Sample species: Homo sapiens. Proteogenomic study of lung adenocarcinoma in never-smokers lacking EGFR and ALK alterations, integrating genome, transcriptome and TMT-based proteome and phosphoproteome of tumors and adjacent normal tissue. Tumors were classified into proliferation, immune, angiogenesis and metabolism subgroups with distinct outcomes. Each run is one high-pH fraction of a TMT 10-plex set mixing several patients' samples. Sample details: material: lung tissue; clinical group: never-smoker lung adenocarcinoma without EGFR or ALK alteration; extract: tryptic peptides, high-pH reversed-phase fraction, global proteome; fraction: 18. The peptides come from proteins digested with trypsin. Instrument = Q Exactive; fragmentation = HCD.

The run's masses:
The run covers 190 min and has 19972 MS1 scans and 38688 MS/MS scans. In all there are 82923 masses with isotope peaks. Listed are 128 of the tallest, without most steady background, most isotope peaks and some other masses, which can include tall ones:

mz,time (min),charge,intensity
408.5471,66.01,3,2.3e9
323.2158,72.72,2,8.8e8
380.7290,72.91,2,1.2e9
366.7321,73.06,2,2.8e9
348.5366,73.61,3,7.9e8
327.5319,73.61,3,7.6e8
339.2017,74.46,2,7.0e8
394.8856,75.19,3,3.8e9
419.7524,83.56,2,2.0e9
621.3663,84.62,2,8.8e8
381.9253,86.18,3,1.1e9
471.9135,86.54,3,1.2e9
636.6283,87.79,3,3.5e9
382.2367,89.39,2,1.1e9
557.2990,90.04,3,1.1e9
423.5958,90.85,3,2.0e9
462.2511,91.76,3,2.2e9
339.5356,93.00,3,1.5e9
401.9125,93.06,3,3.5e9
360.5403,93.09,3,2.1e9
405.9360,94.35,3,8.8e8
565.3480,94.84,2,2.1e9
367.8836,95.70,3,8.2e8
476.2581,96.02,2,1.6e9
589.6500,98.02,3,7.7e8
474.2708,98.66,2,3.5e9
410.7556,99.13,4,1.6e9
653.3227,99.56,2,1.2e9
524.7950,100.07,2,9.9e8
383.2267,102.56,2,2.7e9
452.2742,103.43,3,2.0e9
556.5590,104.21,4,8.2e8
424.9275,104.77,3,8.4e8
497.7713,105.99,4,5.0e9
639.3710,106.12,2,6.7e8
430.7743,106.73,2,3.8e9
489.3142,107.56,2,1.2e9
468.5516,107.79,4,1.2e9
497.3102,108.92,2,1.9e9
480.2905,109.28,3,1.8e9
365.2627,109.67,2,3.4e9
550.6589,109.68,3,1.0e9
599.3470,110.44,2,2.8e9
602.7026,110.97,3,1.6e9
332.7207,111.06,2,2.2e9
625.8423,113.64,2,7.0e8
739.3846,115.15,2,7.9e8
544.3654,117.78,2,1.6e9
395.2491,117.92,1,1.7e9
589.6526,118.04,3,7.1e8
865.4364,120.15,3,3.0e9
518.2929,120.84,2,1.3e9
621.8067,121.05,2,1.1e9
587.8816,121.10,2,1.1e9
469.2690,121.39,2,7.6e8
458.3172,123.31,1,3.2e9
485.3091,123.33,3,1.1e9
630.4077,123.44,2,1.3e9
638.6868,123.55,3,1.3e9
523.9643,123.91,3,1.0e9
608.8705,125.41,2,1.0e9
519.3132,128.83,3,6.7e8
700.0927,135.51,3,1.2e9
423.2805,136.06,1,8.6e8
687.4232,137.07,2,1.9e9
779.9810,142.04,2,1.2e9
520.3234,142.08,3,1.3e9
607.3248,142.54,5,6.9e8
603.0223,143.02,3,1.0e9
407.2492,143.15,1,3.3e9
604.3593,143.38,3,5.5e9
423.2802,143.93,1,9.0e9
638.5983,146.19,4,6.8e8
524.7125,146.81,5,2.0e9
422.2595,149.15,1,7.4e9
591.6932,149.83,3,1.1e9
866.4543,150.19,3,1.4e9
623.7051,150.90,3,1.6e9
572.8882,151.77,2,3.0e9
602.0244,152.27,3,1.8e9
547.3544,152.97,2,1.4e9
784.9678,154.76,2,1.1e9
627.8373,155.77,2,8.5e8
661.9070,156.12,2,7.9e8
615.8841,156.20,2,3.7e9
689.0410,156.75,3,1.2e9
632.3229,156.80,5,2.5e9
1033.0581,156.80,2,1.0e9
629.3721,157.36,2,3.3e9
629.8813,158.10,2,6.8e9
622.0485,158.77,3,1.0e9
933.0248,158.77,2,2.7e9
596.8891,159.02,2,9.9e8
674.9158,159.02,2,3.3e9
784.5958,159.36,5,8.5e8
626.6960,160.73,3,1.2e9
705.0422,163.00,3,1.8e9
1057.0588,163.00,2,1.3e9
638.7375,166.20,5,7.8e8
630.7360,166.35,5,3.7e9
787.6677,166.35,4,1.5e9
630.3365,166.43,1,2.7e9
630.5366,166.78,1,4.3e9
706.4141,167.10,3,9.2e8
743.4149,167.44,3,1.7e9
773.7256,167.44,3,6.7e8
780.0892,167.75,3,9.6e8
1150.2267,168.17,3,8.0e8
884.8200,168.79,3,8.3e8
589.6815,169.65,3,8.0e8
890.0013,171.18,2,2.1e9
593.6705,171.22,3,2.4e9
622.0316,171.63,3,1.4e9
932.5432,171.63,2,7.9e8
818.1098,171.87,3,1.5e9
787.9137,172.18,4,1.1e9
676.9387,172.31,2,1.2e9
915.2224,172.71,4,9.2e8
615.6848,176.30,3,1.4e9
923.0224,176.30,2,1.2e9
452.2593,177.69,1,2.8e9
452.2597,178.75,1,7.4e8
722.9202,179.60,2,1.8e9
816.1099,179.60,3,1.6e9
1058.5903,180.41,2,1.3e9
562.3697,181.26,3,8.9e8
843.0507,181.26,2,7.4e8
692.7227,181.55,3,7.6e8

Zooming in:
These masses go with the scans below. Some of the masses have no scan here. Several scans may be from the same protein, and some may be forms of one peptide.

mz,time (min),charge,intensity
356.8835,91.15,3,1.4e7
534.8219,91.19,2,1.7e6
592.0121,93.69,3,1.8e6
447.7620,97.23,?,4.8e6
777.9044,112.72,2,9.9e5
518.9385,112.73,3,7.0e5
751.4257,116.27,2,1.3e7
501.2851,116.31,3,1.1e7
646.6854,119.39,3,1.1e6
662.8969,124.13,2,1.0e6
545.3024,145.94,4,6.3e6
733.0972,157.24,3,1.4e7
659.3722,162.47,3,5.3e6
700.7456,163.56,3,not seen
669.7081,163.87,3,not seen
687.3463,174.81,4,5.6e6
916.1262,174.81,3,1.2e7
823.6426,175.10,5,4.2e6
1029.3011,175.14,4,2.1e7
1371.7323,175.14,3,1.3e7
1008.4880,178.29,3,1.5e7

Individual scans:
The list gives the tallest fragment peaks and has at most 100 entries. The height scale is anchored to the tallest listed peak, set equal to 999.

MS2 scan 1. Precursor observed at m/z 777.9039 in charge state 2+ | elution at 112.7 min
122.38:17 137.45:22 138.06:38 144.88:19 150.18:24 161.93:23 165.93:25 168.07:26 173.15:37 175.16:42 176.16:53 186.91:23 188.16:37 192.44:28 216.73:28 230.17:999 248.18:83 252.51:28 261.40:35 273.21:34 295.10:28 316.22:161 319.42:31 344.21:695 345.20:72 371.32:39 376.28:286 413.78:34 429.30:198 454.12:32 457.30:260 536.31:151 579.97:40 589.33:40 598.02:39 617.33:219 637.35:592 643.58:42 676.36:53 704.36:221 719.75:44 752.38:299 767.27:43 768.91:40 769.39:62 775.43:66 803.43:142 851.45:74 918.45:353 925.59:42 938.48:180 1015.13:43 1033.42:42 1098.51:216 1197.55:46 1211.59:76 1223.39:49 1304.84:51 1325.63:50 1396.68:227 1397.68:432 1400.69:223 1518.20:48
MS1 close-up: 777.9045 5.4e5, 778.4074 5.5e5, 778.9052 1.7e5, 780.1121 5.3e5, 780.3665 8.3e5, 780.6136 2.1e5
Ions assigned:
m/z 376.28: y_1 +K[TMT6plex]
m/z 536.31: y_2 +C[Carbamidomethyl]
m/z 637.35: y_3 +T
m/z 752.38: y_4 +D
m/z 851.45: y_5 +V
m/z 938.48: y_6 +S
m/z 1098.51: y_7 +C[Carbamidomethyl]
m/z 1211.59: y_8 +I
m/z 344.21: b_1 +[TMT6plex]-N
m/z 457.30: b_2 +I
m/z 617.33: b_3 +C[Carbamidomethyl]
m/z 704.36: b_4 +S
m/z 803.43: b_5 +V
m/z 918.45: b_6 +D
m/z 316.22: a_1
m/z 429.30: a_2
m/z 589.33: a_3
m/z 676.36: a_4
m/z 775.43: a_5
m/z 769.39: prec-NH3(2+)
m/z 230.17: tag ion
Call: [TMT6plex]-NIC[Carbamidomethyl]SVDTC[Carbamidomethyl]K[TMT6plex]
Certainty: confident
From: Nuclease EXOG, mitochondrial (EXOG, Q9Y2C4)

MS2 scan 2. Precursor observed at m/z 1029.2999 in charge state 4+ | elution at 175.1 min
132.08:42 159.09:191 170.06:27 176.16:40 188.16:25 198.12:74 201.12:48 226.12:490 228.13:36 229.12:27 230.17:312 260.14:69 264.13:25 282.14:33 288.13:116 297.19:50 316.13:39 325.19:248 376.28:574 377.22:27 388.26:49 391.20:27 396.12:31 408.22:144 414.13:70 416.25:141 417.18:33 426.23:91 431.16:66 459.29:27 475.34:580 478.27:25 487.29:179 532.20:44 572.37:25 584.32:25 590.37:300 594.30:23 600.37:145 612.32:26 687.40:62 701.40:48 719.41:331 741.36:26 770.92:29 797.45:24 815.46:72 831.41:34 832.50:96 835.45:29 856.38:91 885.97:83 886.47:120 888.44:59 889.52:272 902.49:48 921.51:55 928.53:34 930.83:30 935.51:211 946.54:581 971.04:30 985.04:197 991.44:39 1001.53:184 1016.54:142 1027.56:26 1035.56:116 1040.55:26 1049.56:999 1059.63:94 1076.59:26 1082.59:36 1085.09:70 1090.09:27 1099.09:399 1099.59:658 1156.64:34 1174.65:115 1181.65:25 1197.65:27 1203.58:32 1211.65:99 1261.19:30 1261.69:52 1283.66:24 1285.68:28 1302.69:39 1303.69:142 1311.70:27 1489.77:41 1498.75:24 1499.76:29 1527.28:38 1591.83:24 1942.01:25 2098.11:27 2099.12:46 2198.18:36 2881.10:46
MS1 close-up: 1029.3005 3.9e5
Ions assigned:
m/z 376.28: y_1 +K[TMT6plex]
m/z 475.34: y_2 +V
m/z 590.37: y_3 +D
m/z 719.41: y_4 +E
m/z 832.50: y_5 +L
m/z 889.52: y_6 +G
m/z 946.54: y_7 +G
m/z 1059.63: y_8 +I
m/z 1174.65: y_9 +D
m/z 1303.69: y_10 +E
m/z 1489.77: y_11 +W
m/z 416.25: b_1 +[TMT6plex]-W
m/z 487.29: b_2 +A
m/z 600.37: b_3 +L
m/z 687.40: b_4 +S
m/z 815.46: b_5 +Q
m/z 902.49: b_6 +S
m/z 1016.54: b_7 +N
m/z 770.92: b_12(2+)
m/z 835.45: b_13(2+) +E
m/z 885.97: b_14(2+) +T
m/z 935.51: b_15(2+) +V
m/z 985.04: b_16(2+) +V
m/z 2098.11: b_17 +E
m/z 1049.56: b_17(2+)
m/z 1099.09: b_18(2+) +V
m/z 1211.65: b_20(2+) +PQ
m/z 1261.19: b_21(2+) +V
m/z 1311.70: b_22(2+) +T
m/z 701.40: y_4-H2O
m/z 928.53: y_7-H2O
m/z 1156.64: y_9-H2O
m/z 1285.68: y_10-H2O
m/z 797.45: b_5-H2O
m/z 1040.55: b_17-H2O(2+)
m/z 1090.09: b_18-H2O(2+)
m/z 388.26: a_1
m/z 459.29: a_2
m/z 572.37: a_3
m/z 198.12: internal PQ-CO
m/z 201.12: internal LS
m/z 226.12: internal PQ
m/z 228.13: internal QV
m/z 229.12: internal VE
m/z 260.14: internal TW-CO
m/z 288.13: internal TW
m/z 316.13: internal WE
m/z 325.19: internal VPQ
m/z 417.18: internal TWE
m/z 426.23: internal PQVT
m/z 431.16: internal WED
m/z 532.20: internal TWED
m/z 612.32: internal PQVTW
m/z 741.36: internal PQVTWE
m/z 159.09: imm W
m/z 230.17: tag ion
m/z 886.47: b_14(2+)+i
m/z 1099.59: b_18(2+)+i
m/z 1261.69: b_21(2+)+i
m/z 2099.12: b_17+i
Call: [TMT6plex]-WALSQSNPSALRETVVEVPQVTWEDIGGLEDVK[TMT6plex] as its M+3 isotope
Certainty: confident
From: Transitional endoplasmic reticulum ATPase (VCP, P55072)

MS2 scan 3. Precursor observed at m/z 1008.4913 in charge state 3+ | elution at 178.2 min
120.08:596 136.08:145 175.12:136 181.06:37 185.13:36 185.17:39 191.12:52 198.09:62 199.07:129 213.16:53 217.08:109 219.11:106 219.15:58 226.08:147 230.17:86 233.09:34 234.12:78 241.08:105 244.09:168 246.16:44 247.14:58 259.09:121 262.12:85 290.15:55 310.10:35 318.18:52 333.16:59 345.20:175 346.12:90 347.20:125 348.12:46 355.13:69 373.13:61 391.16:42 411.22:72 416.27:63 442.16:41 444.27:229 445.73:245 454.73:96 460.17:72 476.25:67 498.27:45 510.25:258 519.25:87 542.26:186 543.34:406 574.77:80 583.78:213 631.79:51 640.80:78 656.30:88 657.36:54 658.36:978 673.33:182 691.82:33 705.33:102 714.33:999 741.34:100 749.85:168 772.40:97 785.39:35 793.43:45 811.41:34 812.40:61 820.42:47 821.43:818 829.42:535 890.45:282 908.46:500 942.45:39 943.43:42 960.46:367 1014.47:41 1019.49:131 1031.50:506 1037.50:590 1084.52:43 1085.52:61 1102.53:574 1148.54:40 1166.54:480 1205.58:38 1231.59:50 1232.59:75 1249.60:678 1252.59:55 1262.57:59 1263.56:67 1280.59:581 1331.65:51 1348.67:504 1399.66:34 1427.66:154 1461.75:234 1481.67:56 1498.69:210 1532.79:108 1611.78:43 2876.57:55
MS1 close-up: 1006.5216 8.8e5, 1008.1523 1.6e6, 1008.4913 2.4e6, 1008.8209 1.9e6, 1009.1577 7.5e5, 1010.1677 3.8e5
Ions assigned:
m/z 175.12: y_1 +R
m/z 246.16: y_2 +A
m/z 347.20: y_3 +T
m/z 476.25: y_4 +E
m/z 345.20: b_1 +[TMT6plex]-D
m/z 444.27: b_2 +V
m/z 543.34: b_3 +V
m/z 658.36: b_4 +D
m/z 821.43: b_5 +Y
m/z 908.46: b_6 +S
m/z 1037.50: b_7 +E
m/z 1166.54: b_8 +E
m/z 1280.59: b_9 +N
m/z 1427.66: b_10 +F
m/z 1498.69: b_11 +A
m/z 1611.78: b_12 +I
m/z 960.46: y_9-CH4SO
m/z 1031.50: y_10-CH4SO
m/z 1102.53: y_11-CH4SO
m/z 574.77: y_11-H2O(2+)
m/z 1249.60: y_12-CH4SO
m/z 1348.67: y_13-CH4SO
m/z 1461.75: y_14-CH4SO
m/z 1532.79: y_15-CH4SO
m/z 890.45: b_6-H2O
m/z 1019.49: b_7-H2O
m/z 1148.54: b_8-H2O
m/z 1262.57: b_9-H2O
m/z 1263.56: b_9-NH3
m/z 1481.67: b_11-NH3
m/z 416.27: a_2
m/z 793.43: a_5
m/z 1252.59: a_9
m/z 1399.66: a_10
m/z 185.13: internal AI
m/z 185.17: internal IV-CO
m/z 191.12: internal FA-CO
m/z 199.07: internal SE-H2O
m/z 213.16: internal IV
m/z 217.08: internal SE
m/z 219.11: internal FA
m/z 219.15: internal VF-CO
m/z 226.08: internal EN-H2O
m/z 234.12: internal NF-CO
m/z 241.08: internal EE-H2O
m/z 244.09: internal EN
m/z 247.14: internal VF
m/z 259.09: internal EE
m/z 262.12: internal NF
m/z 290.15: internal FAA
m/z 318.18: internal VFA
m/z 333.16: internal NFA
m/z 346.12: internal SEE
m/z 355.13: internal EEN-H2O
m/z 373.13: internal EEN
m/z 391.16: internal ENF
m/z 460.17: internal SEEN
m/z 120.08: imm F
m/z 136.08: imm Y
m/z 230.17: tag ion
Call: [TMT6plex]-DVVDYSEENFAIVFAAM[Oxidation]GVNMETAR
Certainty: likely
Competing matches: [TMT6plex]-DVVDYSEENFAIVFAAMGVNM[Oxidation]ETAR (unlikely)
From: V-type proton ATPase subunit B, brain isoform (ATP6V1B2, P21281)

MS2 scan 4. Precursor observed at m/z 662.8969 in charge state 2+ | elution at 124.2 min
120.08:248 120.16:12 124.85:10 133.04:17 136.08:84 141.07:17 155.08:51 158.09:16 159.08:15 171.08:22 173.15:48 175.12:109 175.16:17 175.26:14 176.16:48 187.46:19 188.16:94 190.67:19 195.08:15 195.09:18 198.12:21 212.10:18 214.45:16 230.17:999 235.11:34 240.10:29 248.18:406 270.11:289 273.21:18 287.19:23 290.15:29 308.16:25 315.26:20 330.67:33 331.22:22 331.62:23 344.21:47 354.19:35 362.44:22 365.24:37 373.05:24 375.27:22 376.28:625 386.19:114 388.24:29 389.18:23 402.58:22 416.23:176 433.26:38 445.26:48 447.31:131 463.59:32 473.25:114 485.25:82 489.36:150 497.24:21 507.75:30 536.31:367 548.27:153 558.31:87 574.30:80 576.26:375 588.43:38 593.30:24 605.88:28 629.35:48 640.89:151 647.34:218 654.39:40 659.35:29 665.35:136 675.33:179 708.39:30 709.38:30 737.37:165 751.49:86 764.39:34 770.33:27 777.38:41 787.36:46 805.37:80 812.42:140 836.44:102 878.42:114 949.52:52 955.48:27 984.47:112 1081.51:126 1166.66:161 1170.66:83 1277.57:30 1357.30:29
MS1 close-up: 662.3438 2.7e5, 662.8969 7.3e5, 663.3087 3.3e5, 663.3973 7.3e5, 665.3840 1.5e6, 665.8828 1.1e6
Ions assigned:
m/z 376.28: y_1 +K[TMT6plex]
m/z 489.36: y_2 +L
m/z 588.43: y_3 +V
m/z 751.49: y_4 +Y
m/z 344.21: b_1 +[TMT6plex]-N
m/z 473.25: b_2 +E
m/z 574.30: b_3 +T
m/z 737.37: b_4 +Y
m/z 836.44: b_5 +V
m/z 949.52: b_6 +L
m/z 445.26: a_2
m/z 136.08: imm Y
m/z 230.17: tag ion
Call: [TMT6plex]-NETYVLK[TMT6plex]
Certainty: confident
From: Telomere-associated protein RIF1 (RIF1, Q5UIP0)

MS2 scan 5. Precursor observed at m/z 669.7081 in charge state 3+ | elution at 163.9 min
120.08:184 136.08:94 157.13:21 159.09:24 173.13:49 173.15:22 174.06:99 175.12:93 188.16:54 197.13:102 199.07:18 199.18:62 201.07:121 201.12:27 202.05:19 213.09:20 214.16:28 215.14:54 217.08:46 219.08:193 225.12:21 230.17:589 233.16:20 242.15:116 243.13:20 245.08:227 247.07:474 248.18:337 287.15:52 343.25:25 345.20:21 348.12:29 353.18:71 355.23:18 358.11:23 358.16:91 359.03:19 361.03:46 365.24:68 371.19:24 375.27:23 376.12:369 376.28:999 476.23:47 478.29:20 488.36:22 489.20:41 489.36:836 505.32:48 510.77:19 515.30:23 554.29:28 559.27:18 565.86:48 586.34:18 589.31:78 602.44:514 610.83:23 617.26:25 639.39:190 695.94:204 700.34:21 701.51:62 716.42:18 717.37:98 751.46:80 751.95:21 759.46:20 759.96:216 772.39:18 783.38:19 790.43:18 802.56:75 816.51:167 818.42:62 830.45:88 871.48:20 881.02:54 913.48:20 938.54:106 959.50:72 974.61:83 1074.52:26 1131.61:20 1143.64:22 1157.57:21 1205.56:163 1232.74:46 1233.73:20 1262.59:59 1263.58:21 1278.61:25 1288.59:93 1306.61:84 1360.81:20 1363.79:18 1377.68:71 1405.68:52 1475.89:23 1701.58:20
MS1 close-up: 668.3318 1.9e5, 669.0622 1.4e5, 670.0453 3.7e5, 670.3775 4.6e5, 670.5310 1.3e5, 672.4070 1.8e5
Ions assigned:
m/z 376.28: y_1 +K[TMT6plex]
m/z 489.36: y_2 +L
m/z 602.44: y_3 +L
m/z 701.51: y_4 +V
m/z 802.56: y_5 +T
m/z 974.61: y_7 +GD
m/z 565.86: y_8(2+) +R
m/z 639.39: y_9(2+) +F
m/z 695.94: y_10(2+) +L
m/z 759.96: y_11(2+) +Q
m/z 816.51: y_12(2+) +L
m/z 881.02: y_13(2+) +E
m/z 938.54: y_14(2+) +D
m/z 247.07: b_2 +MD
m/z 376.12: b_3 +E
m/z 489.20: b_4 +L
m/z 617.26: b_5 +Q
m/z 1205.56: b_10
m/z 1306.61: b_11 +T
m/z 1405.68: b_12 +V
m/z 751.46: y_11-NH3(2+)
m/z 358.11: b_3-H2O
m/z 1288.59: b_11-H2O
m/z 219.08: a_2
m/z 348.12: a_3
m/z 1278.61: a_11
m/z 1377.68: a_12
m/z 173.13: internal TV-CO
m/z 199.07: internal DT-H2O
m/z 201.12: internal TV
m/z 214.16: internal LQ-CO
m/z 215.14: internal EL-CO
m/z 217.08: internal DT
m/z 225.12: internal EL-H2O
m/z 242.15: internal LQ
m/z 243.13: internal EL
m/z 245.08: internal DE
m/z 353.18: internal ELQ-H2O
m/z 355.23: internal LQL
m/z 358.16: internal DEL
m/z 371.19: internal ELQ
m/z 476.23: internal FRGD
m/z 120.08: imm F
m/z 230.17: tag ion
Call: MDELQLFRGDTVLLK[TMT6plex]
Certainty: confident
From: Transitional endoplasmic reticulum ATPase (VCP, P55072)

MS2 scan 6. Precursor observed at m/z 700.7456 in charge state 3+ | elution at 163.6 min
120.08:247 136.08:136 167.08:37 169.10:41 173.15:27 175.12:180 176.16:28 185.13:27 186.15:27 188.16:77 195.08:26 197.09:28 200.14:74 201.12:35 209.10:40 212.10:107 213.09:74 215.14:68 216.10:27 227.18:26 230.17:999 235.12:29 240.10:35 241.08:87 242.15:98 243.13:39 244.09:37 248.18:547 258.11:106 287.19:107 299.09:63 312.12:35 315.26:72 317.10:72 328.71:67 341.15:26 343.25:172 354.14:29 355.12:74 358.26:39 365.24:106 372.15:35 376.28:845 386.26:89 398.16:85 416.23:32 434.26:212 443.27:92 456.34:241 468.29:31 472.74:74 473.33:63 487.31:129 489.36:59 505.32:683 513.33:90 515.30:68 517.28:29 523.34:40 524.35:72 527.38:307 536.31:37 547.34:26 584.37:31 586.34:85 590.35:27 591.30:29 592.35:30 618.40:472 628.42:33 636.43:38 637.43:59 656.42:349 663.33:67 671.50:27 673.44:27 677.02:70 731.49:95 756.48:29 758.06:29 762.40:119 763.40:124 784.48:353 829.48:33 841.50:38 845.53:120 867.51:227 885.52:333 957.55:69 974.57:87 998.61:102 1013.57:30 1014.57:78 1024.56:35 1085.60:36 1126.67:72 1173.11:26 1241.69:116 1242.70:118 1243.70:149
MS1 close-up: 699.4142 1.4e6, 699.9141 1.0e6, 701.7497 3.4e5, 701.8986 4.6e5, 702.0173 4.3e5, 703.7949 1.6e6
Ions assigned:
m/z 376.28: y_1 +K[TMT6plex]
m/z 505.32: y_2 +E
m/z 618.40: y_3 +I
m/z 731.49: y_4 +L
m/z 845.53: y_5 +N
m/z 974.57: y_6 +E
m/z 343.25: b_1 +[TMT6plex]-L
m/z 456.34: b_2 +I
m/z 527.38: b_3 +A
m/z 656.42: b_4 +E
m/z 784.48: b_5 +Q
m/z 885.52: b_6 +T
m/z 998.61: b_7 +L
m/z 1126.67: b_8 +Q
m/z 358.26: y_1-H2O
m/z 487.31: y_2-H2O
m/z 957.55: y_6-NH3
m/z 1085.60: y_7-NH3
m/z 867.51: b_6-H2O
m/z 315.26: a_1
m/z 628.42: a_4
m/z 756.48: a_5
m/z 185.13: internal IA
m/z 215.14: internal TL
m/z 216.10: internal EN-CO
m/z 227.18: internal LI
m/z 240.10: internal EQ-H2O
m/z 242.15: internal LQ
m/z 243.13: internal IE
m/z 244.09: internal EN
m/z 258.11: internal EQ
m/z 354.14: internal QEN-H2O
m/z 372.15: internal QEN
m/z 230.17: tag ion
Call: [TMT6plex]-LIAEQTLQENLIEK[TMT6plex]
Certainty: confident
From: Telomere-associated protein RIF1 (RIF1, Q5UIP0)

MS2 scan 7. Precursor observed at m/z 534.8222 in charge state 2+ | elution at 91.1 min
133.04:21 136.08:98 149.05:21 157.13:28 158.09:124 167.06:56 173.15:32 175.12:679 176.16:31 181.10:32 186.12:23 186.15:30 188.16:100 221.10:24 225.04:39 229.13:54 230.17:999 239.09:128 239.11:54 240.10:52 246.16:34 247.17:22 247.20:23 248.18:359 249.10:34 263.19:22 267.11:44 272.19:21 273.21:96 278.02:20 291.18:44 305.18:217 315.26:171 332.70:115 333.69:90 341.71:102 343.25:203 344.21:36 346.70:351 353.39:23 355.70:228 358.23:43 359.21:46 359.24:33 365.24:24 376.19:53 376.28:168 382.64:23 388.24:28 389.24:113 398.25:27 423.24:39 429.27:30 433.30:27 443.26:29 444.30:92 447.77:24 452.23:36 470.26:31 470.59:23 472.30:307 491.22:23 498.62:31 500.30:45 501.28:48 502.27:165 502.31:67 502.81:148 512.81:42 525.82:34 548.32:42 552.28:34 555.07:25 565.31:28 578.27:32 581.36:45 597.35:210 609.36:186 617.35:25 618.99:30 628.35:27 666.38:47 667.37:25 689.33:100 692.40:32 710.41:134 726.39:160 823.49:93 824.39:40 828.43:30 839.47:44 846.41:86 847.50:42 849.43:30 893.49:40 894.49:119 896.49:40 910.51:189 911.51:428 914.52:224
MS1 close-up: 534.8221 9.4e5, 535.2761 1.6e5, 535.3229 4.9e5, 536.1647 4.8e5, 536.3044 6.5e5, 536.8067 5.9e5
Ions assigned:
m/z 175.12: y_1 +R
m/z 246.16: y_2 +A
m/z 359.24: y_3 +L
m/z 597.35: y_5 +HT
m/z 726.39: y_6 +E
m/z 343.25: b_1 +[TMT6plex]-L
m/z 472.30: b_2 +E
m/z 609.36: b_3 +H
m/z 710.41: b_4 +T
m/z 355.70: b_4(2+)
m/z 823.49: b_5 +L
m/z 447.77: b_6(2+) +A
m/z 158.09: y_1-NH3
m/z 229.13: y_2-NH3
m/z 443.26: y_4-NH3
m/z 692.40: b_4-H2O
m/z 346.70: b_4-H2O(2+)
m/z 315.26: a_1
m/z 444.30: a_2
m/z 581.36: a_3
m/z 525.82: prec-H2O(2+)
m/z 423.24: internal HTLA
m/z 230.17: tag ion
Call: [TMT6plex]-LEHTLAR
Certainty: confident
From: Calcium-transporting ATPase type 2C member 1 (ATP2C1, P98194)

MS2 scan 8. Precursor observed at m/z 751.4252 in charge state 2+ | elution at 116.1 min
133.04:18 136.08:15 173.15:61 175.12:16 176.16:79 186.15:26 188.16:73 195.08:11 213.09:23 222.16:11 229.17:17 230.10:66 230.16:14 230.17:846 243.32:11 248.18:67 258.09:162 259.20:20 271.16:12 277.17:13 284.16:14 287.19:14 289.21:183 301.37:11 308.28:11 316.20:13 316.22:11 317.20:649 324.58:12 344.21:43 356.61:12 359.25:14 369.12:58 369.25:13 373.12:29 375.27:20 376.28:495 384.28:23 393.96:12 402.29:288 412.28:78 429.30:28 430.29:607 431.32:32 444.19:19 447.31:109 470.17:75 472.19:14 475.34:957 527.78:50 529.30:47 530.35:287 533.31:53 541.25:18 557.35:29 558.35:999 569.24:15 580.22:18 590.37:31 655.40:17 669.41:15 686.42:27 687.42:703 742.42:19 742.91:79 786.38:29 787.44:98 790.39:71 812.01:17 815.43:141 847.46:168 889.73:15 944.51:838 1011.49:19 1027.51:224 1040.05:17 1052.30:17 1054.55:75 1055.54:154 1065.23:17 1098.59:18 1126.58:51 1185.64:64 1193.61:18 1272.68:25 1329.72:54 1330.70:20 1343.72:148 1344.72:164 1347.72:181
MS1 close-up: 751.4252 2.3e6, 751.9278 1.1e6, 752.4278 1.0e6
Ions assigned:
m/z 376.28: y_1 +K[TMT6plex]
m/z 475.34: y_2 +V
m/z 590.37: y_3 +D
m/z 687.42: y_4 +P
m/z 344.21: y_4(2+)
m/z 847.46: y_5 +C[Carbamidomethyl]
m/z 944.51: y_6 +P
m/z 1185.64: y_8 +IQ
m/z 317.20: b_1 +[TMT6plex]-S
m/z 430.29: b_2 +I
m/z 558.35: b_3 +Q
m/z 655.40: b_4 +P
m/z 815.43: b_5 +C[Carbamidomethyl]
m/z 1027.51: b_7 +PD
m/z 1126.58: b_8 +V
m/z 359.25: y_1-NH3
m/z 669.41: y_4-H2O
m/z 1054.55: y_7-H2O
m/z 1055.54: y_7-NH3
m/z 527.78: y_7-H2O(2+)
m/z 412.28: b_2-H2O
m/z 289.21: a_1
m/z 402.29: a_2
m/z 530.35: a_3
m/z 787.44: a_5
m/z 742.42: prec-H2O(2+)
m/z 742.91: prec-NH3(2+)
m/z 213.09: internal PD
m/z 230.10: internal PC[Carbamidomethyl]-CO
m/z 258.09: internal PC[Carbamidomethyl]
m/z 373.12: internal C[Carbamidomethyl]PD
m/z 470.17: internal PC[Carbamidomethyl]PD
m/z 472.19: internal C[Carbamidomethyl]PDV
m/z 569.24: internal PC[Carbamidomethyl]PDV
m/z 133.04: imm C(cam)
m/z 230.17: tag ion
Call: [TMT6plex]-SIQPC[Carbamidomethyl]PDVK[TMT6plex]
Certainty: confident
From: Transitional endoplasmic reticulum ATPase (VCP, P55072)

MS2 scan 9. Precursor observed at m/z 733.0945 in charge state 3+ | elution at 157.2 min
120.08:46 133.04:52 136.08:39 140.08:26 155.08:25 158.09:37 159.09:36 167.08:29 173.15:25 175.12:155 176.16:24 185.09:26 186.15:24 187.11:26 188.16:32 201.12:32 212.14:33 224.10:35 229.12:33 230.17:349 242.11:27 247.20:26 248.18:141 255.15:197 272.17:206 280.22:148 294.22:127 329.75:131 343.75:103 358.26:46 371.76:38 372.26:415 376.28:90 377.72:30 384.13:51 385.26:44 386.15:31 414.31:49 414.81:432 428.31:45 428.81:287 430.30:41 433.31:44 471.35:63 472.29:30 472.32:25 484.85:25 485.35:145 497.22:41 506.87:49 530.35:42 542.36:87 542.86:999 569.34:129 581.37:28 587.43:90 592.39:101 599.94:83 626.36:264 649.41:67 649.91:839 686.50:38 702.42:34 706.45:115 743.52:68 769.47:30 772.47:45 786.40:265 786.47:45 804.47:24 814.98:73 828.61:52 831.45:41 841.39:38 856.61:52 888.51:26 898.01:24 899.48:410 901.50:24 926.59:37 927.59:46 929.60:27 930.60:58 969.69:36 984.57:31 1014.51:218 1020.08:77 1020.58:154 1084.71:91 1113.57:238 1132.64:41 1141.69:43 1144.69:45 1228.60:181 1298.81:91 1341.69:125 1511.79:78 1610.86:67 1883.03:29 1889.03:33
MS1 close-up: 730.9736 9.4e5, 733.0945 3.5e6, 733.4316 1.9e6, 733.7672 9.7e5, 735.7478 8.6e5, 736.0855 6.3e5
Ions assigned:
m/z 175.12: y_1 +R
m/z 272.17: y_2 +P
m/z 385.26: y_3 +I
m/z 472.29: y_4 +S
m/z 569.34: y_5 +P
m/z 626.36: y_6 +G
m/z 786.40: y_7 +C[Carbamidomethyl]
m/z 899.48: y_8 +L
m/z 1014.51: y_9 +D
m/z 1113.57: y_10 +V
m/z 1228.60: y_11 +D
m/z 1341.69: y_12 +L
m/z 1511.79: y_14 +GI
m/z 1610.86: y_15 +V
m/z 587.43: b_1 +[TMT6plex]-K[TMT6plex]
m/z 294.22: b_1(2+)
m/z 686.50: b_2 +V
m/z 343.75: b_2(2+)
m/z 743.52: b_3 +G
m/z 372.26: b_3(2+)
m/z 856.61: b_4 +I
m/z 428.81: b_4(2+)
m/z 969.69: b_5 +L
m/z 485.35: b_5(2+)
m/z 1084.71: b_6 +D
m/z 542.86: b_6(2+)
m/z 592.39: b_7(2+) +V
m/z 1298.81: b_8 +D
m/z 649.91: b_8(2+)
m/z 706.45: b_9(2+) +L
m/z 786.47: b_10(2+) +C[Carbamidomethyl]
m/z 814.98: b_11(2+) +G
m/z 158.09: y_1-NH3
m/z 255.15: y_2-NH3
m/z 898.01: b_13-H2O(2+)
m/z 828.61: a_4
m/z 155.08: internal GP
m/z 167.08: internal PS-H2O
m/z 185.09: internal PS
m/z 201.12: internal SI
m/z 224.10: internal GPS-H2O
m/z 229.12: internal LD
m/z 242.11: internal GPS
m/z 133.04: imm C(cam)
m/z 230.17: tag ion
Call: [TMT6plex]-K[TMT6plex]VGILDVDLC[Carbamidomethyl]GPSIPR
Certainty: confident
From: Cytosolic Fe-S cluster assembly factor NUBP2 (NUBP2, Q9Y5Y2)

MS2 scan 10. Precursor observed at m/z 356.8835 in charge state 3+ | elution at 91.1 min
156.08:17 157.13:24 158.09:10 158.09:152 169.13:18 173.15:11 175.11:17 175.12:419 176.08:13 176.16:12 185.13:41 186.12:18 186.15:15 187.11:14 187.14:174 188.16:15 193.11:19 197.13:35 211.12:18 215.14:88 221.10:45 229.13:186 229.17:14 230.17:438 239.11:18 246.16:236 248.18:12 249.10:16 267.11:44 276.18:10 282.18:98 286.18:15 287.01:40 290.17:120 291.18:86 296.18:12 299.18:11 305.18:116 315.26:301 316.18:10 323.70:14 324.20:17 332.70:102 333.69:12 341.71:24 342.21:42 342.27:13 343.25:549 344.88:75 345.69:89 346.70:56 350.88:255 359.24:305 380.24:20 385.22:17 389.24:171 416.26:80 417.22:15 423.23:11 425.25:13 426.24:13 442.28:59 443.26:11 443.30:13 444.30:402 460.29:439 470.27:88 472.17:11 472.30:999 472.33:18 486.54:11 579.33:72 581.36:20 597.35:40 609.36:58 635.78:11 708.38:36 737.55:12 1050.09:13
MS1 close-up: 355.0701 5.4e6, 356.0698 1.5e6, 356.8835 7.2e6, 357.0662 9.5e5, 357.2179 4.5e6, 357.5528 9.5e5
The same neutral mass as scan 7, at another charge and at about the same time. Shared peaks include scan 7's b_1, b_2, b_3, y_1, y_2, y_3 and y_5.
Ions assigned:
m/z 175.12: y_1 +R
m/z 246.16: y_2 +A
m/z 359.24: y_3 +L
m/z 460.29: y_4 +T
m/z 597.35: y_5 +H
m/z 299.18: y_5(2+)
m/z 343.25: b_1 +[TMT6plex]-L
m/z 472.30: b_2 +E
m/z 609.36: b_3 +H
m/z 305.18: b_3(2+)
m/z 158.09: y_1-NH3
m/z 229.13: y_2-NH3
m/z 342.21: y_3-NH3
m/z 442.28: y_4-H2O
m/z 443.26: y_4-NH3
m/z 579.33: y_5-H2O
m/z 290.17: y_5-H2O(2+)
m/z 708.38: y_6-H2O
m/z 296.18: b_3-H2O(2+)
m/z 346.70: b_4-H2O(2+)
m/z 315.26: a_1
m/z 444.30: a_2
m/z 581.36: a_3
m/z 350.88: prec-H2O(3+)
m/z 157.13: internal LA-CO
m/z 185.13: internal LA
m/z 187.14: internal TL-CO
m/z 197.13: internal TL-H2O
m/z 211.12: internal HT-CO
m/z 215.14: internal TL
m/z 221.10: internal HT-H2O
m/z 239.11: internal HT
m/z 249.10: internal EH-H2O
m/z 267.11: internal EH
m/z 286.18: internal TLA
m/z 423.23: internal HTLA
m/z 230.17: tag ion
Call: [TMT6plex]-LEHTLAR
Certainty: confident
From: Calcium-transporting ATPase type 2C member 1 (ATP2C1, P98194)

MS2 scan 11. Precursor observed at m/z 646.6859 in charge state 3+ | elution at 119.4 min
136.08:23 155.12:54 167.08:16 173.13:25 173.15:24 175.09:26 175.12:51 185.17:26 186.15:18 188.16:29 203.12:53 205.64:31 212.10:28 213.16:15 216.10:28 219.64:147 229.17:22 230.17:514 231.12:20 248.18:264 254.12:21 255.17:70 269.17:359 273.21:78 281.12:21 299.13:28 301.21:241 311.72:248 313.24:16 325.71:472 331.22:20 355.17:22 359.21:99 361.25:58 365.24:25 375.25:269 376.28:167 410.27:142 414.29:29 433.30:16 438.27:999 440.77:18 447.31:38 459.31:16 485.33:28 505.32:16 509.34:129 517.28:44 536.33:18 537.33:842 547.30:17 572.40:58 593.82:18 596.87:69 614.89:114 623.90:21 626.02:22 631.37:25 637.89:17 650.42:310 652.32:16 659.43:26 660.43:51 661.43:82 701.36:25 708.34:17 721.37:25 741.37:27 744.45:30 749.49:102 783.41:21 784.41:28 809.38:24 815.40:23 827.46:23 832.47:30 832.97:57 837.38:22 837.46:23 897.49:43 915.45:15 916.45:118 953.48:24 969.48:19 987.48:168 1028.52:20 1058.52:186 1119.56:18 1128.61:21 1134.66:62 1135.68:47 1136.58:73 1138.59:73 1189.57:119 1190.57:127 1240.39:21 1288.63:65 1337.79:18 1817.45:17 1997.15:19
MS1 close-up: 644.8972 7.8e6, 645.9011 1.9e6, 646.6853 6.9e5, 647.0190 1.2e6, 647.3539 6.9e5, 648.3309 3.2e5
Ions assigned:
m/z 701.36: y_6
m/z 815.40: y_7 +N
m/z 916.45: y_8 +T
m/z 987.48: y_9 +A
m/z 1058.52: y_10 +A
m/z 1189.57: y_11 +M
m/z 1288.63: y_12 +V
m/z 301.21: b_1 +[TMT6plex]-A
m/z 438.27: b_2 +H
m/z 219.64: b_2(2+)
m/z 537.33: b_3 +V
m/z 269.17: b_3(2+)
m/z 650.42: b_4 +I
m/z 325.71: b_4(2+)
m/z 749.49: b_5 +V
m/z 375.25: b_5(2+)
m/z 440.77: b_6(2+) +M
m/z 969.48: y_9-H2O
m/z 837.46: b_14-H2O(2+)
m/z 273.21: a_1
m/z 410.27: a_2
m/z 509.34: a_3
m/z 185.17: internal VI-CO
m/z 203.12: internal VM-CO
m/z 212.10: internal PN
m/z 213.16: internal VI
m/z 216.10: internal TN
m/z 231.12: internal VM
m/z 281.12: internal PNS-H2O
m/z 299.13: internal PNS
m/z 230.17: tag ion
m/z 1190.57: y_11+i
Call: [TMT6plex]-AHVIVMAATNRPNSID
Certainty: confident
From: Transitional endoplasmic reticulum ATPase (VCP, P55072)

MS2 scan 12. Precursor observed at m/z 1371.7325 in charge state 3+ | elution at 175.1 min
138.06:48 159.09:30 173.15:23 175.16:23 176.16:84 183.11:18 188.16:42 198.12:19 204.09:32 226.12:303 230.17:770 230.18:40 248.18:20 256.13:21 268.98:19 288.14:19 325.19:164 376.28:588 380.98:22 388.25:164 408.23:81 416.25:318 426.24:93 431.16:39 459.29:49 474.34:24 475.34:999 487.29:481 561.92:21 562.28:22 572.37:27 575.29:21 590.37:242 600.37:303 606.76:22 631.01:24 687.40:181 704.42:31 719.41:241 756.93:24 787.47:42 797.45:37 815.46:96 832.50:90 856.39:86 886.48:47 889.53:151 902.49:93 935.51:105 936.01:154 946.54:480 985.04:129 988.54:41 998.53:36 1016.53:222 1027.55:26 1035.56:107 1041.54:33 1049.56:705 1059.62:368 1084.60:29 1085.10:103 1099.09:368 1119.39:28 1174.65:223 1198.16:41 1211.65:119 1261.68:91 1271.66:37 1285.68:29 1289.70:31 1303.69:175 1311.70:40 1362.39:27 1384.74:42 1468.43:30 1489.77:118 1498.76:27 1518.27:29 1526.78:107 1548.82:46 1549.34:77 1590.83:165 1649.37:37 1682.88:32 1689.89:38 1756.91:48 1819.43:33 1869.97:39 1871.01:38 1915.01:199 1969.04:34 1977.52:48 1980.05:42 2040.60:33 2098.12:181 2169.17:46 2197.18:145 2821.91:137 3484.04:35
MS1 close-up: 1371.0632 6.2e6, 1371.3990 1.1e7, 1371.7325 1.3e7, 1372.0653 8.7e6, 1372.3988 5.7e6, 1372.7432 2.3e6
Ions assigned:
m/z 376.28: y_1 +K[TMT6plex]
m/z 475.34: y_2 +V
m/z 590.37: y_3 +D
m/z 719.41: y_4 +E
m/z 832.50: y_5 +L
m/z 889.53: y_6 +G
m/z 946.54: y_7 +G
m/z 1059.62: y_8 +I
m/z 1174.65: y_9 +D
m/z 1303.69: y_10 +E
m/z 1489.77: y_11 +W
m/z 1590.83: y_12 +T
m/z 1689.89: y_13 +V
m/z 1915.01: y_15 +PQ
m/z 416.25: b_1 +[TMT6plex]-W
m/z 487.29: b_2 +A
m/z 600.37: b_3 +L
m/z 687.40: b_4 +S
m/z 815.46: b_5 +Q
m/z 902.49: b_6 +S
m/z 1016.53: b_7 +N
m/z 1271.66: b_10 +PSA
m/z 1384.74: b_11 +L
m/z 935.51: b_15(2+)
m/z 985.04: b_16(2+) +V
m/z 2098.12: b_17 +E
m/z 1049.56: b_17(2+)
m/z 2197.18: b_18 +V
m/z 1099.09: b_18(2+)
m/z 1211.65: b_20(2+) +PQ
m/z 1311.70: b_22(2+) +VT
m/z 1526.78: b_25(2+) +WED
m/z 1285.68: y_10-H2O
m/z 797.45: b_5-H2O
m/z 998.53: b_7-H2O
m/z 1518.27: b_25-NH3(2+)
m/z 388.25: a_1
m/z 459.29: a_2
m/z 572.37: a_3
m/z 787.47: a_5
m/z 988.54: a_7
m/z 198.12: internal PQ-CO
m/z 226.12: internal PQ
m/z 256.13: internal PSA
m/z 288.14: internal TW
m/z 325.19: internal VPQ
m/z 426.24: internal PQVT
m/z 431.16: internal WED
m/z 159.09: imm W
m/z 230.17: tag ion
m/z 936.01: b_15(2+)+i
Call: [TMT6plex]-WALSQSNPSALRETVVEVPQVTWEDIGGLEDVK[TMT6plex] as its M+2 isotope
Certainty: confident
From: Transitional endoplasmic reticulum ATPase (VCP, P55072)

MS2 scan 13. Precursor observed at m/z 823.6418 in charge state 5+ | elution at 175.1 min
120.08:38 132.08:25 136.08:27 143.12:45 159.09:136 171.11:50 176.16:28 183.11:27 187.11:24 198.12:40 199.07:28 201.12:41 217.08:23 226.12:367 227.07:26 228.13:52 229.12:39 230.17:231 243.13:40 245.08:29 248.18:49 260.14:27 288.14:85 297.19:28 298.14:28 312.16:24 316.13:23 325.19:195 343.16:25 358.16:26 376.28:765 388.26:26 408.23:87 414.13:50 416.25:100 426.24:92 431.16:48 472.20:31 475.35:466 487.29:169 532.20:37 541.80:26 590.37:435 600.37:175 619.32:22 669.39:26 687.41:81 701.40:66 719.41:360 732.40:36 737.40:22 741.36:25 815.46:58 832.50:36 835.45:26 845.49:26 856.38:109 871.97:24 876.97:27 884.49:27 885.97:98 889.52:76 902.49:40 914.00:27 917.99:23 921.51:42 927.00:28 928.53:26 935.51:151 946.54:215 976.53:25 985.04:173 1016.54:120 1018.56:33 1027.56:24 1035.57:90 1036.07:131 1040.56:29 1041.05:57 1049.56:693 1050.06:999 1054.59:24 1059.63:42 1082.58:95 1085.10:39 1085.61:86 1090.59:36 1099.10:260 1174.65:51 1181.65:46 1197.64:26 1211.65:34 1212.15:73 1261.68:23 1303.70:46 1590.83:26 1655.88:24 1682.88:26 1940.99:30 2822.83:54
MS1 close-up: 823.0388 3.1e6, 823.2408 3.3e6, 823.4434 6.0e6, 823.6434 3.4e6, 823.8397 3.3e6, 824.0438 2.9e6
Ions assigned:
m/z 376.28: y_1 +K[TMT6plex]
m/z 475.35: y_2 +V
m/z 590.37: y_3 +D
m/z 719.41: y_4 +E
m/z 832.50: y_5 +L
m/z 889.52: y_6 +G
m/z 946.54: y_7 +G
m/z 1059.63: y_8 +I
m/z 1174.65: y_9 +D
m/z 1303.70: y_10 +E
m/z 1590.83: y_12 +TW
m/z 416.25: b_1 +[TMT6plex]-W
m/z 487.29: b_2 +A
m/z 600.37: b_3 +L
m/z 687.41: b_4 +S
m/z 815.46: b_5 +Q
m/z 902.49: b_6 +S
m/z 1016.54: b_7 +N
m/z 835.45: b_13(2+)
m/z 885.97: b_14(2+) +T
m/z 935.51: b_15(2+) +V
m/z 985.04: b_16(2+) +V
m/z 1049.56: b_17(2+) +E
m/z 1099.10: b_18(2+) +V
m/z 1211.65: b_20(2+) +PQ
m/z 701.40: y_4-H2O
m/z 928.53: y_7-H2O
m/z 669.39: b_4-H2O
m/z 884.49: b_6-H2O
m/z 876.97: b_14-H2O(2+)
m/z 927.00: b_15-NH3(2+)
m/z 976.53: b_16-NH3(2+)
m/z 1040.56: b_17-H2O(2+)
m/z 1041.05: b_17-NH3(2+)
m/z 1090.59: b_18-NH3(2+)
m/z 388.26: a_1
m/z 143.12: internal IG-CO
m/z 171.11: internal IG
m/z 183.11: internal LS-H2O
m/z 198.12: internal PQ-CO
m/z 201.12: internal LS
m/z 217.08: internal ED-CO
m/z 226.12: internal PQ
m/z 227.07: internal ED-H2O
m/z 228.13: internal QV
m/z 229.12: internal VE
m/z 243.13: internal LE
m/z 245.08: internal ED
m/z 260.14: internal TW-CO
m/z 288.14: internal TW
m/z 316.13: internal WE
m/z 325.19: internal VPQ
m/z 343.16: internal DIGG
m/z 358.16: internal EDI
m/z 426.24: internal PQVT
m/z 431.16: internal WED
m/z 532.20: internal TWED
m/z 741.36: internal PQVTWE
m/z 159.09: imm W
m/z 230.17: tag ion
m/z 1050.06: b_17(2+)+i
m/z 1212.15: b_20(2+)+i
Call: [TMT6plex]-WALSQSNPSALRETVVEVPQVTWEDIGGLEDVK[TMT6plex] as its M+3 isotope
Certainty: probable
Competing matches: [TMT6plex]-WALSQSNPSALRETVVEVPQ[Deamidated]VTWEDIGGLEDVK[TMT6plex] as its M+2 isotope (unlikely)
From: Transitional endoplasmic reticulum ATPase (VCP, P55072)

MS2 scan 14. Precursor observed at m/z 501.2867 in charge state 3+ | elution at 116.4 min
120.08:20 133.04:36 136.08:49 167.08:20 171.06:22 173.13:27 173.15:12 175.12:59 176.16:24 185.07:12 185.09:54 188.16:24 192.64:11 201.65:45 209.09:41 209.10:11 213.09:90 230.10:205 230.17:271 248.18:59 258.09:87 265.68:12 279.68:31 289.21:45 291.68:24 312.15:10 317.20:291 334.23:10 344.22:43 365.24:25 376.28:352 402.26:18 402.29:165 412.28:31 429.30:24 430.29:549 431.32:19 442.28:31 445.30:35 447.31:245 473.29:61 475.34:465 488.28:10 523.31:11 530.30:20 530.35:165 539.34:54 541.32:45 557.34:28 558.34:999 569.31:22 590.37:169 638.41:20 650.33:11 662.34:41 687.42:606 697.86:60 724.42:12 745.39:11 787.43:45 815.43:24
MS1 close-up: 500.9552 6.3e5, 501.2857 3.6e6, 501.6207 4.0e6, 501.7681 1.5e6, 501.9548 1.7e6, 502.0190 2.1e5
The same neutral mass as scan 8, at another charge and at about the same time. Shared peaks include scan 8's b_2, b_3, b_5, y_1, y_2, y_3, y_4 and y_4(2+).
Ions assigned:
m/z 376.28: y_1 +K[TMT6plex]
m/z 475.34: y_2 +V
m/z 590.37: y_3 +D
m/z 687.42: y_4 +P
m/z 344.22: y_4(2+)
m/z 317.20: b_1 +[TMT6plex]-S
m/z 430.29: b_2 +I
m/z 558.34: b_3 +Q
m/z 815.43: b_5 +PC[Carbamidomethyl]
m/z 412.28: b_2-H2O
m/z 541.32: b_3-NH3
m/z 289.21: a_1
m/z 402.29: a_2
m/z 530.35: a_3
m/z 787.43: a_5
m/z 185.09: internal PD-CO
m/z 213.09: internal PD
m/z 230.10: internal PC[Carbamidomethyl]-CO
m/z 258.09: internal PC[Carbamidomethyl]
m/z 312.15: internal PDV
m/z 133.04: imm C(cam)
m/z 230.17: tag ion
Call: [TMT6plex]-SIQPC[Carbamidomethyl]PDVK[TMT6plex]
Certainty: confident
From: Transitional endoplasmic reticulum ATPase (VCP, P55072)

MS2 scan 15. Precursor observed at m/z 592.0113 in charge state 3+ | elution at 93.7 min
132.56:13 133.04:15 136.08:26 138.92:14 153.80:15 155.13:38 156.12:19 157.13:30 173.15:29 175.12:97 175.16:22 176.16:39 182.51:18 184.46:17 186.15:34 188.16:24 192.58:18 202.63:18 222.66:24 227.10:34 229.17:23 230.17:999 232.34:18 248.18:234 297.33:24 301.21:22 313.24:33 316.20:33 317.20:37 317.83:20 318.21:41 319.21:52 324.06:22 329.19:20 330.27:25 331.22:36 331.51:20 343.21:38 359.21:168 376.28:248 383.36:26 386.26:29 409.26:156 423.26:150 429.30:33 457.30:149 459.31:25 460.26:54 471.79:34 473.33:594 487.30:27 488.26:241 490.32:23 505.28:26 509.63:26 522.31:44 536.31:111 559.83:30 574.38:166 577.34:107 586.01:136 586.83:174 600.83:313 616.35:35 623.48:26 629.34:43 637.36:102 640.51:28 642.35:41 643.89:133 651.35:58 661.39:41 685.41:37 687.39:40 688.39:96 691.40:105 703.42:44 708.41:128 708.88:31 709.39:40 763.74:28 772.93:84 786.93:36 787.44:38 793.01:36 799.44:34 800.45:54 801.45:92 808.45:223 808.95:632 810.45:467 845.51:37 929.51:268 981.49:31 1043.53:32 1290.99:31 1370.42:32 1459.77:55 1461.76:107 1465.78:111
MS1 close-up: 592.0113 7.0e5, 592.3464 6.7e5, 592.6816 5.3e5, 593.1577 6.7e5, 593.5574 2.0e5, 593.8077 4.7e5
Ions assigned:
m/z 376.28: y_1 +K[TMT6plex]
m/z 473.33: y_2 +P
m/z 574.38: y_3 +T
m/z 703.42: y_4 +E
m/z 929.51: y_6 +PE
m/z 643.89: y_7(2+) +K[TMT6plex]
m/z 708.41: y_8(2+) +E
m/z 359.21: b_1 +[TMT6plex]-E
m/z 488.26: b_2 +E
m/z 845.51: b_3 +K[TMT6plex]
m/z 423.26: b_3(2+)
m/z 471.79: b_4(2+) +P
m/z 536.31: b_5(2+) +E
m/z 600.83: b_6(2+) +E
m/z 651.35: b_7(2+) +T
m/z 685.41: y_4-H2O
m/z 343.21: y_4-H2O(2+)
m/z 642.35: b_7-H2O(2+)
m/z 331.22: a_1
m/z 460.26: a_2
m/z 586.01: prec-H2O(3+)
m/z 230.17: tag ion
Call: [TMT6plex]-EEK[TMT6plex]PEETPK[TMT6plex]
Certainty: confident
From: Telomere-associated protein RIF1 (RIF1, Q5UIP0)

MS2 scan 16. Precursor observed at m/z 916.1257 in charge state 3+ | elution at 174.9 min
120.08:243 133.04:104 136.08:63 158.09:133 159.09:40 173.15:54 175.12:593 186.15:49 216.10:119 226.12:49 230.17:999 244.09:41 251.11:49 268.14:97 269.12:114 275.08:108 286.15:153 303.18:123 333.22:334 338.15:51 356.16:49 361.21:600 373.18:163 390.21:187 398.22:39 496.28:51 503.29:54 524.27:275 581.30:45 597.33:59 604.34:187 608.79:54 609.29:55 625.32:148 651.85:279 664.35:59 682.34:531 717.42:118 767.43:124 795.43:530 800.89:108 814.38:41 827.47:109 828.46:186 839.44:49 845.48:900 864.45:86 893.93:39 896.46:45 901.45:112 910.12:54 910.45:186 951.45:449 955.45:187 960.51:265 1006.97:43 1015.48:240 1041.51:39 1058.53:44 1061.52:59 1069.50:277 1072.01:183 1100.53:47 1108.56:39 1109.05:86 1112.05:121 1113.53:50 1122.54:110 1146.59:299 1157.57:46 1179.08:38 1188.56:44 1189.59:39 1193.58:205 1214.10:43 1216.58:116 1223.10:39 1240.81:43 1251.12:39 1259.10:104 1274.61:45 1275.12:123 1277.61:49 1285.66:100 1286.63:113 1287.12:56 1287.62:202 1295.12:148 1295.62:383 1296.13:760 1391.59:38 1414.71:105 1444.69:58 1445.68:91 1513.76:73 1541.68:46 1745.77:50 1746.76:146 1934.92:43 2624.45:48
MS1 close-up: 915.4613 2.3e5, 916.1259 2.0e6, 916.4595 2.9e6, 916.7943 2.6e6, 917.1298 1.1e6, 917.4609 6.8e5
Ions assigned:
m/z 175.12: y_1 +R
m/z 303.18: y_2 +Q
m/z 390.21: y_3 +S
m/z 503.29: y_4 +L
m/z 604.34: y_5 +T
m/z 717.42: y_6 +L
m/z 845.48: y_7 +Q
m/z 960.51: y_8 +D
m/z 1146.59: y_9 +W
m/z 651.85: y_10(2+) +R
m/z 839.44: y_13(2+) +FVE
m/z 896.46: y_14(2+) +N
m/z 1061.52: y_17(2+) +GLC[Carbamidomethyl]
m/z 1112.05: y_18(2+) +T
m/z 1193.58: y_19(2+) +Y
m/z 361.21: b_1 +[TMT6plex]-M
m/z 524.27: b_2 +Y
m/z 625.32: b_3 +T
m/z 682.34: b_4 +G
m/z 795.43: b_5 +L
m/z 955.45: b_6 +C[Carbamidomethyl]
m/z 1069.50: b_7 +N
m/z 1216.58: b_8 +F
m/z 1444.69: b_10 +VE
m/z 800.89: b_11(2+) +R
m/z 893.93: b_12(2+) +W
m/z 951.45: b_13(2+) +D
m/z 1015.48: b_14(2+) +Q
m/z 1072.01: b_15(2+) +L
m/z 1122.54: b_16(2+) +T
m/z 1179.08: b_17(2+) +L
m/z 1286.63: b_19(2+) +SQ
m/z 158.09: y_1-NH3
m/z 286.15: y_2-NH3
m/z 373.18: y_3-NH3
m/z 827.47: y_7-H2O
m/z 828.46: y_7-NH3
m/z 1285.66: y_10-NH3
m/z 1414.71: y_11-NH3
m/z 1934.92: y_15-NH3
m/z 1006.97: b_14-NH3(2+)
m/z 1113.53: b_16-H2O(2+)
m/z 1214.10: b_18-NH3(2+)
m/z 333.22: a_1
m/z 496.28: a_2
m/z 597.33: a_3
m/z 767.43: a_5
m/z 910.12: prec-H2O(3+)
m/z 910.45: prec-NH3(3+)
m/z 216.10: internal SQ
m/z 244.09: internal DQ
m/z 275.08: internal C[Carbamidomethyl]N
m/z 120.08: imm F
m/z 133.04: imm C(cam)
m/z 136.08: imm Y
m/z 159.09: imm W
m/z 230.17: tag ion
m/z 1445.68: b_10+i
Call: [TMT6plex]-MYTGLC[Carbamidomethyl]NFVERWDQLTLSQR
Certainty: confident
From: Metalloproteinase inhibitor 3 (TIMP3, P35625)

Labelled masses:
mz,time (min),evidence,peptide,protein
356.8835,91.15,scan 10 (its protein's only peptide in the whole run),[TMT6plex]-LEHTLAR,ATP2C1 (rests on one peptide)
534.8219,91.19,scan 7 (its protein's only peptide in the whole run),[TMT6plex]-LEHTLAR,ATP2C1 (rests on one peptide)
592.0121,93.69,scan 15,[TMT6plex]-EEK[TMT6plex]PEETPK[TMT6plex],RIF1
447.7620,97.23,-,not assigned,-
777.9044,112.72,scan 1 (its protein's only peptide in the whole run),[TMT6plex]-NIC[Carbamidomethyl]SVDTC[Carbamidomethyl]K[TMT6plex],EXOG (rests on one peptide)
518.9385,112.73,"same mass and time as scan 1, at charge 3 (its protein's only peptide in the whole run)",[TMT6plex]-NIC[Carbamidomethyl]SVDTC[Carbamidomethyl]K[TMT6plex],EXOG (rests on one peptide)
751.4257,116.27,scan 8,[TMT6plex]-SIQPC[Carbamidomethyl]PDVK[TMT6plex],VCP
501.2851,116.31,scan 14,[TMT6plex]-SIQPC[Carbamidomethyl]PDVK[TMT6plex],VCP
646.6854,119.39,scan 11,[TMT6plex]-AHVIVMAATNRPNSID,VCP
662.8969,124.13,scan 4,[TMT6plex]-NETYVLK[TMT6plex],RIF1
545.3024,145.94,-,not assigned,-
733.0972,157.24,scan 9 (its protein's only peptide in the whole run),[TMT6plex]-K[TMT6plex]VGILDVDLC[Carbamidomethyl]GPSIPR,NUBP2 (rests on one peptide)
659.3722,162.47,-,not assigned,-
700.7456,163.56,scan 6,[TMT6plex]-LIAEQTLQENLIEK[TMT6plex],RIF1
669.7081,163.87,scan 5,MDELQLFRGDTVLLK[TMT6plex],VCP
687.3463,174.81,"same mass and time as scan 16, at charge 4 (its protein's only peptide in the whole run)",[TMT6plex]-MYTGLC[Carbamidomethyl]NFVERWDQLTLSQR,TIMP3 (rests on one peptide)
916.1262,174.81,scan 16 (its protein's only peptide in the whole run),[TMT6plex]-MYTGLC[Carbamidomethyl]NFVERWDQLTLSQR,TIMP3 (rests on one peptide)
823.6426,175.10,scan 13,[TMT6plex]-WALSQSNPSALRETVVEVPQVTWEDIGGLEDVK[TMT6plex] as its M+3 isotope,VCP
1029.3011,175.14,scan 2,[TMT6plex]-WALSQSNPSALRETVVEVPQVTWEDIGGLEDVK[TMT6plex] as its M+3 isotope,VCP
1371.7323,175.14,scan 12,[TMT6plex]-WALSQSNPSALRETVVEVPQVTWEDIGGLEDVK[TMT6plex] as its M+2 isotope,VCP
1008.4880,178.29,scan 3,[TMT6plex]-DVVDYSEENFAIVFAAM[Oxidation]GVNMETAR (site uncertain),ATP6V1B2

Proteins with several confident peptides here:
- Scans 2, 5, 8, 11, 12, 13 and 14: 4 peptides of Transitional endoplasmic reticulum ATPase (VCP, P55072). These scans cover residues 46-60, 101-109, 339-354 and 454-486 of its 806 residues.
- Scans 4, 6 and 15: 3 peptides of Telomere-associated protein RIF1 (RIF1, Q5UIP0). These scans cover residues 245-251, 1468-1481 and 1881-1889 of its 2472 residues.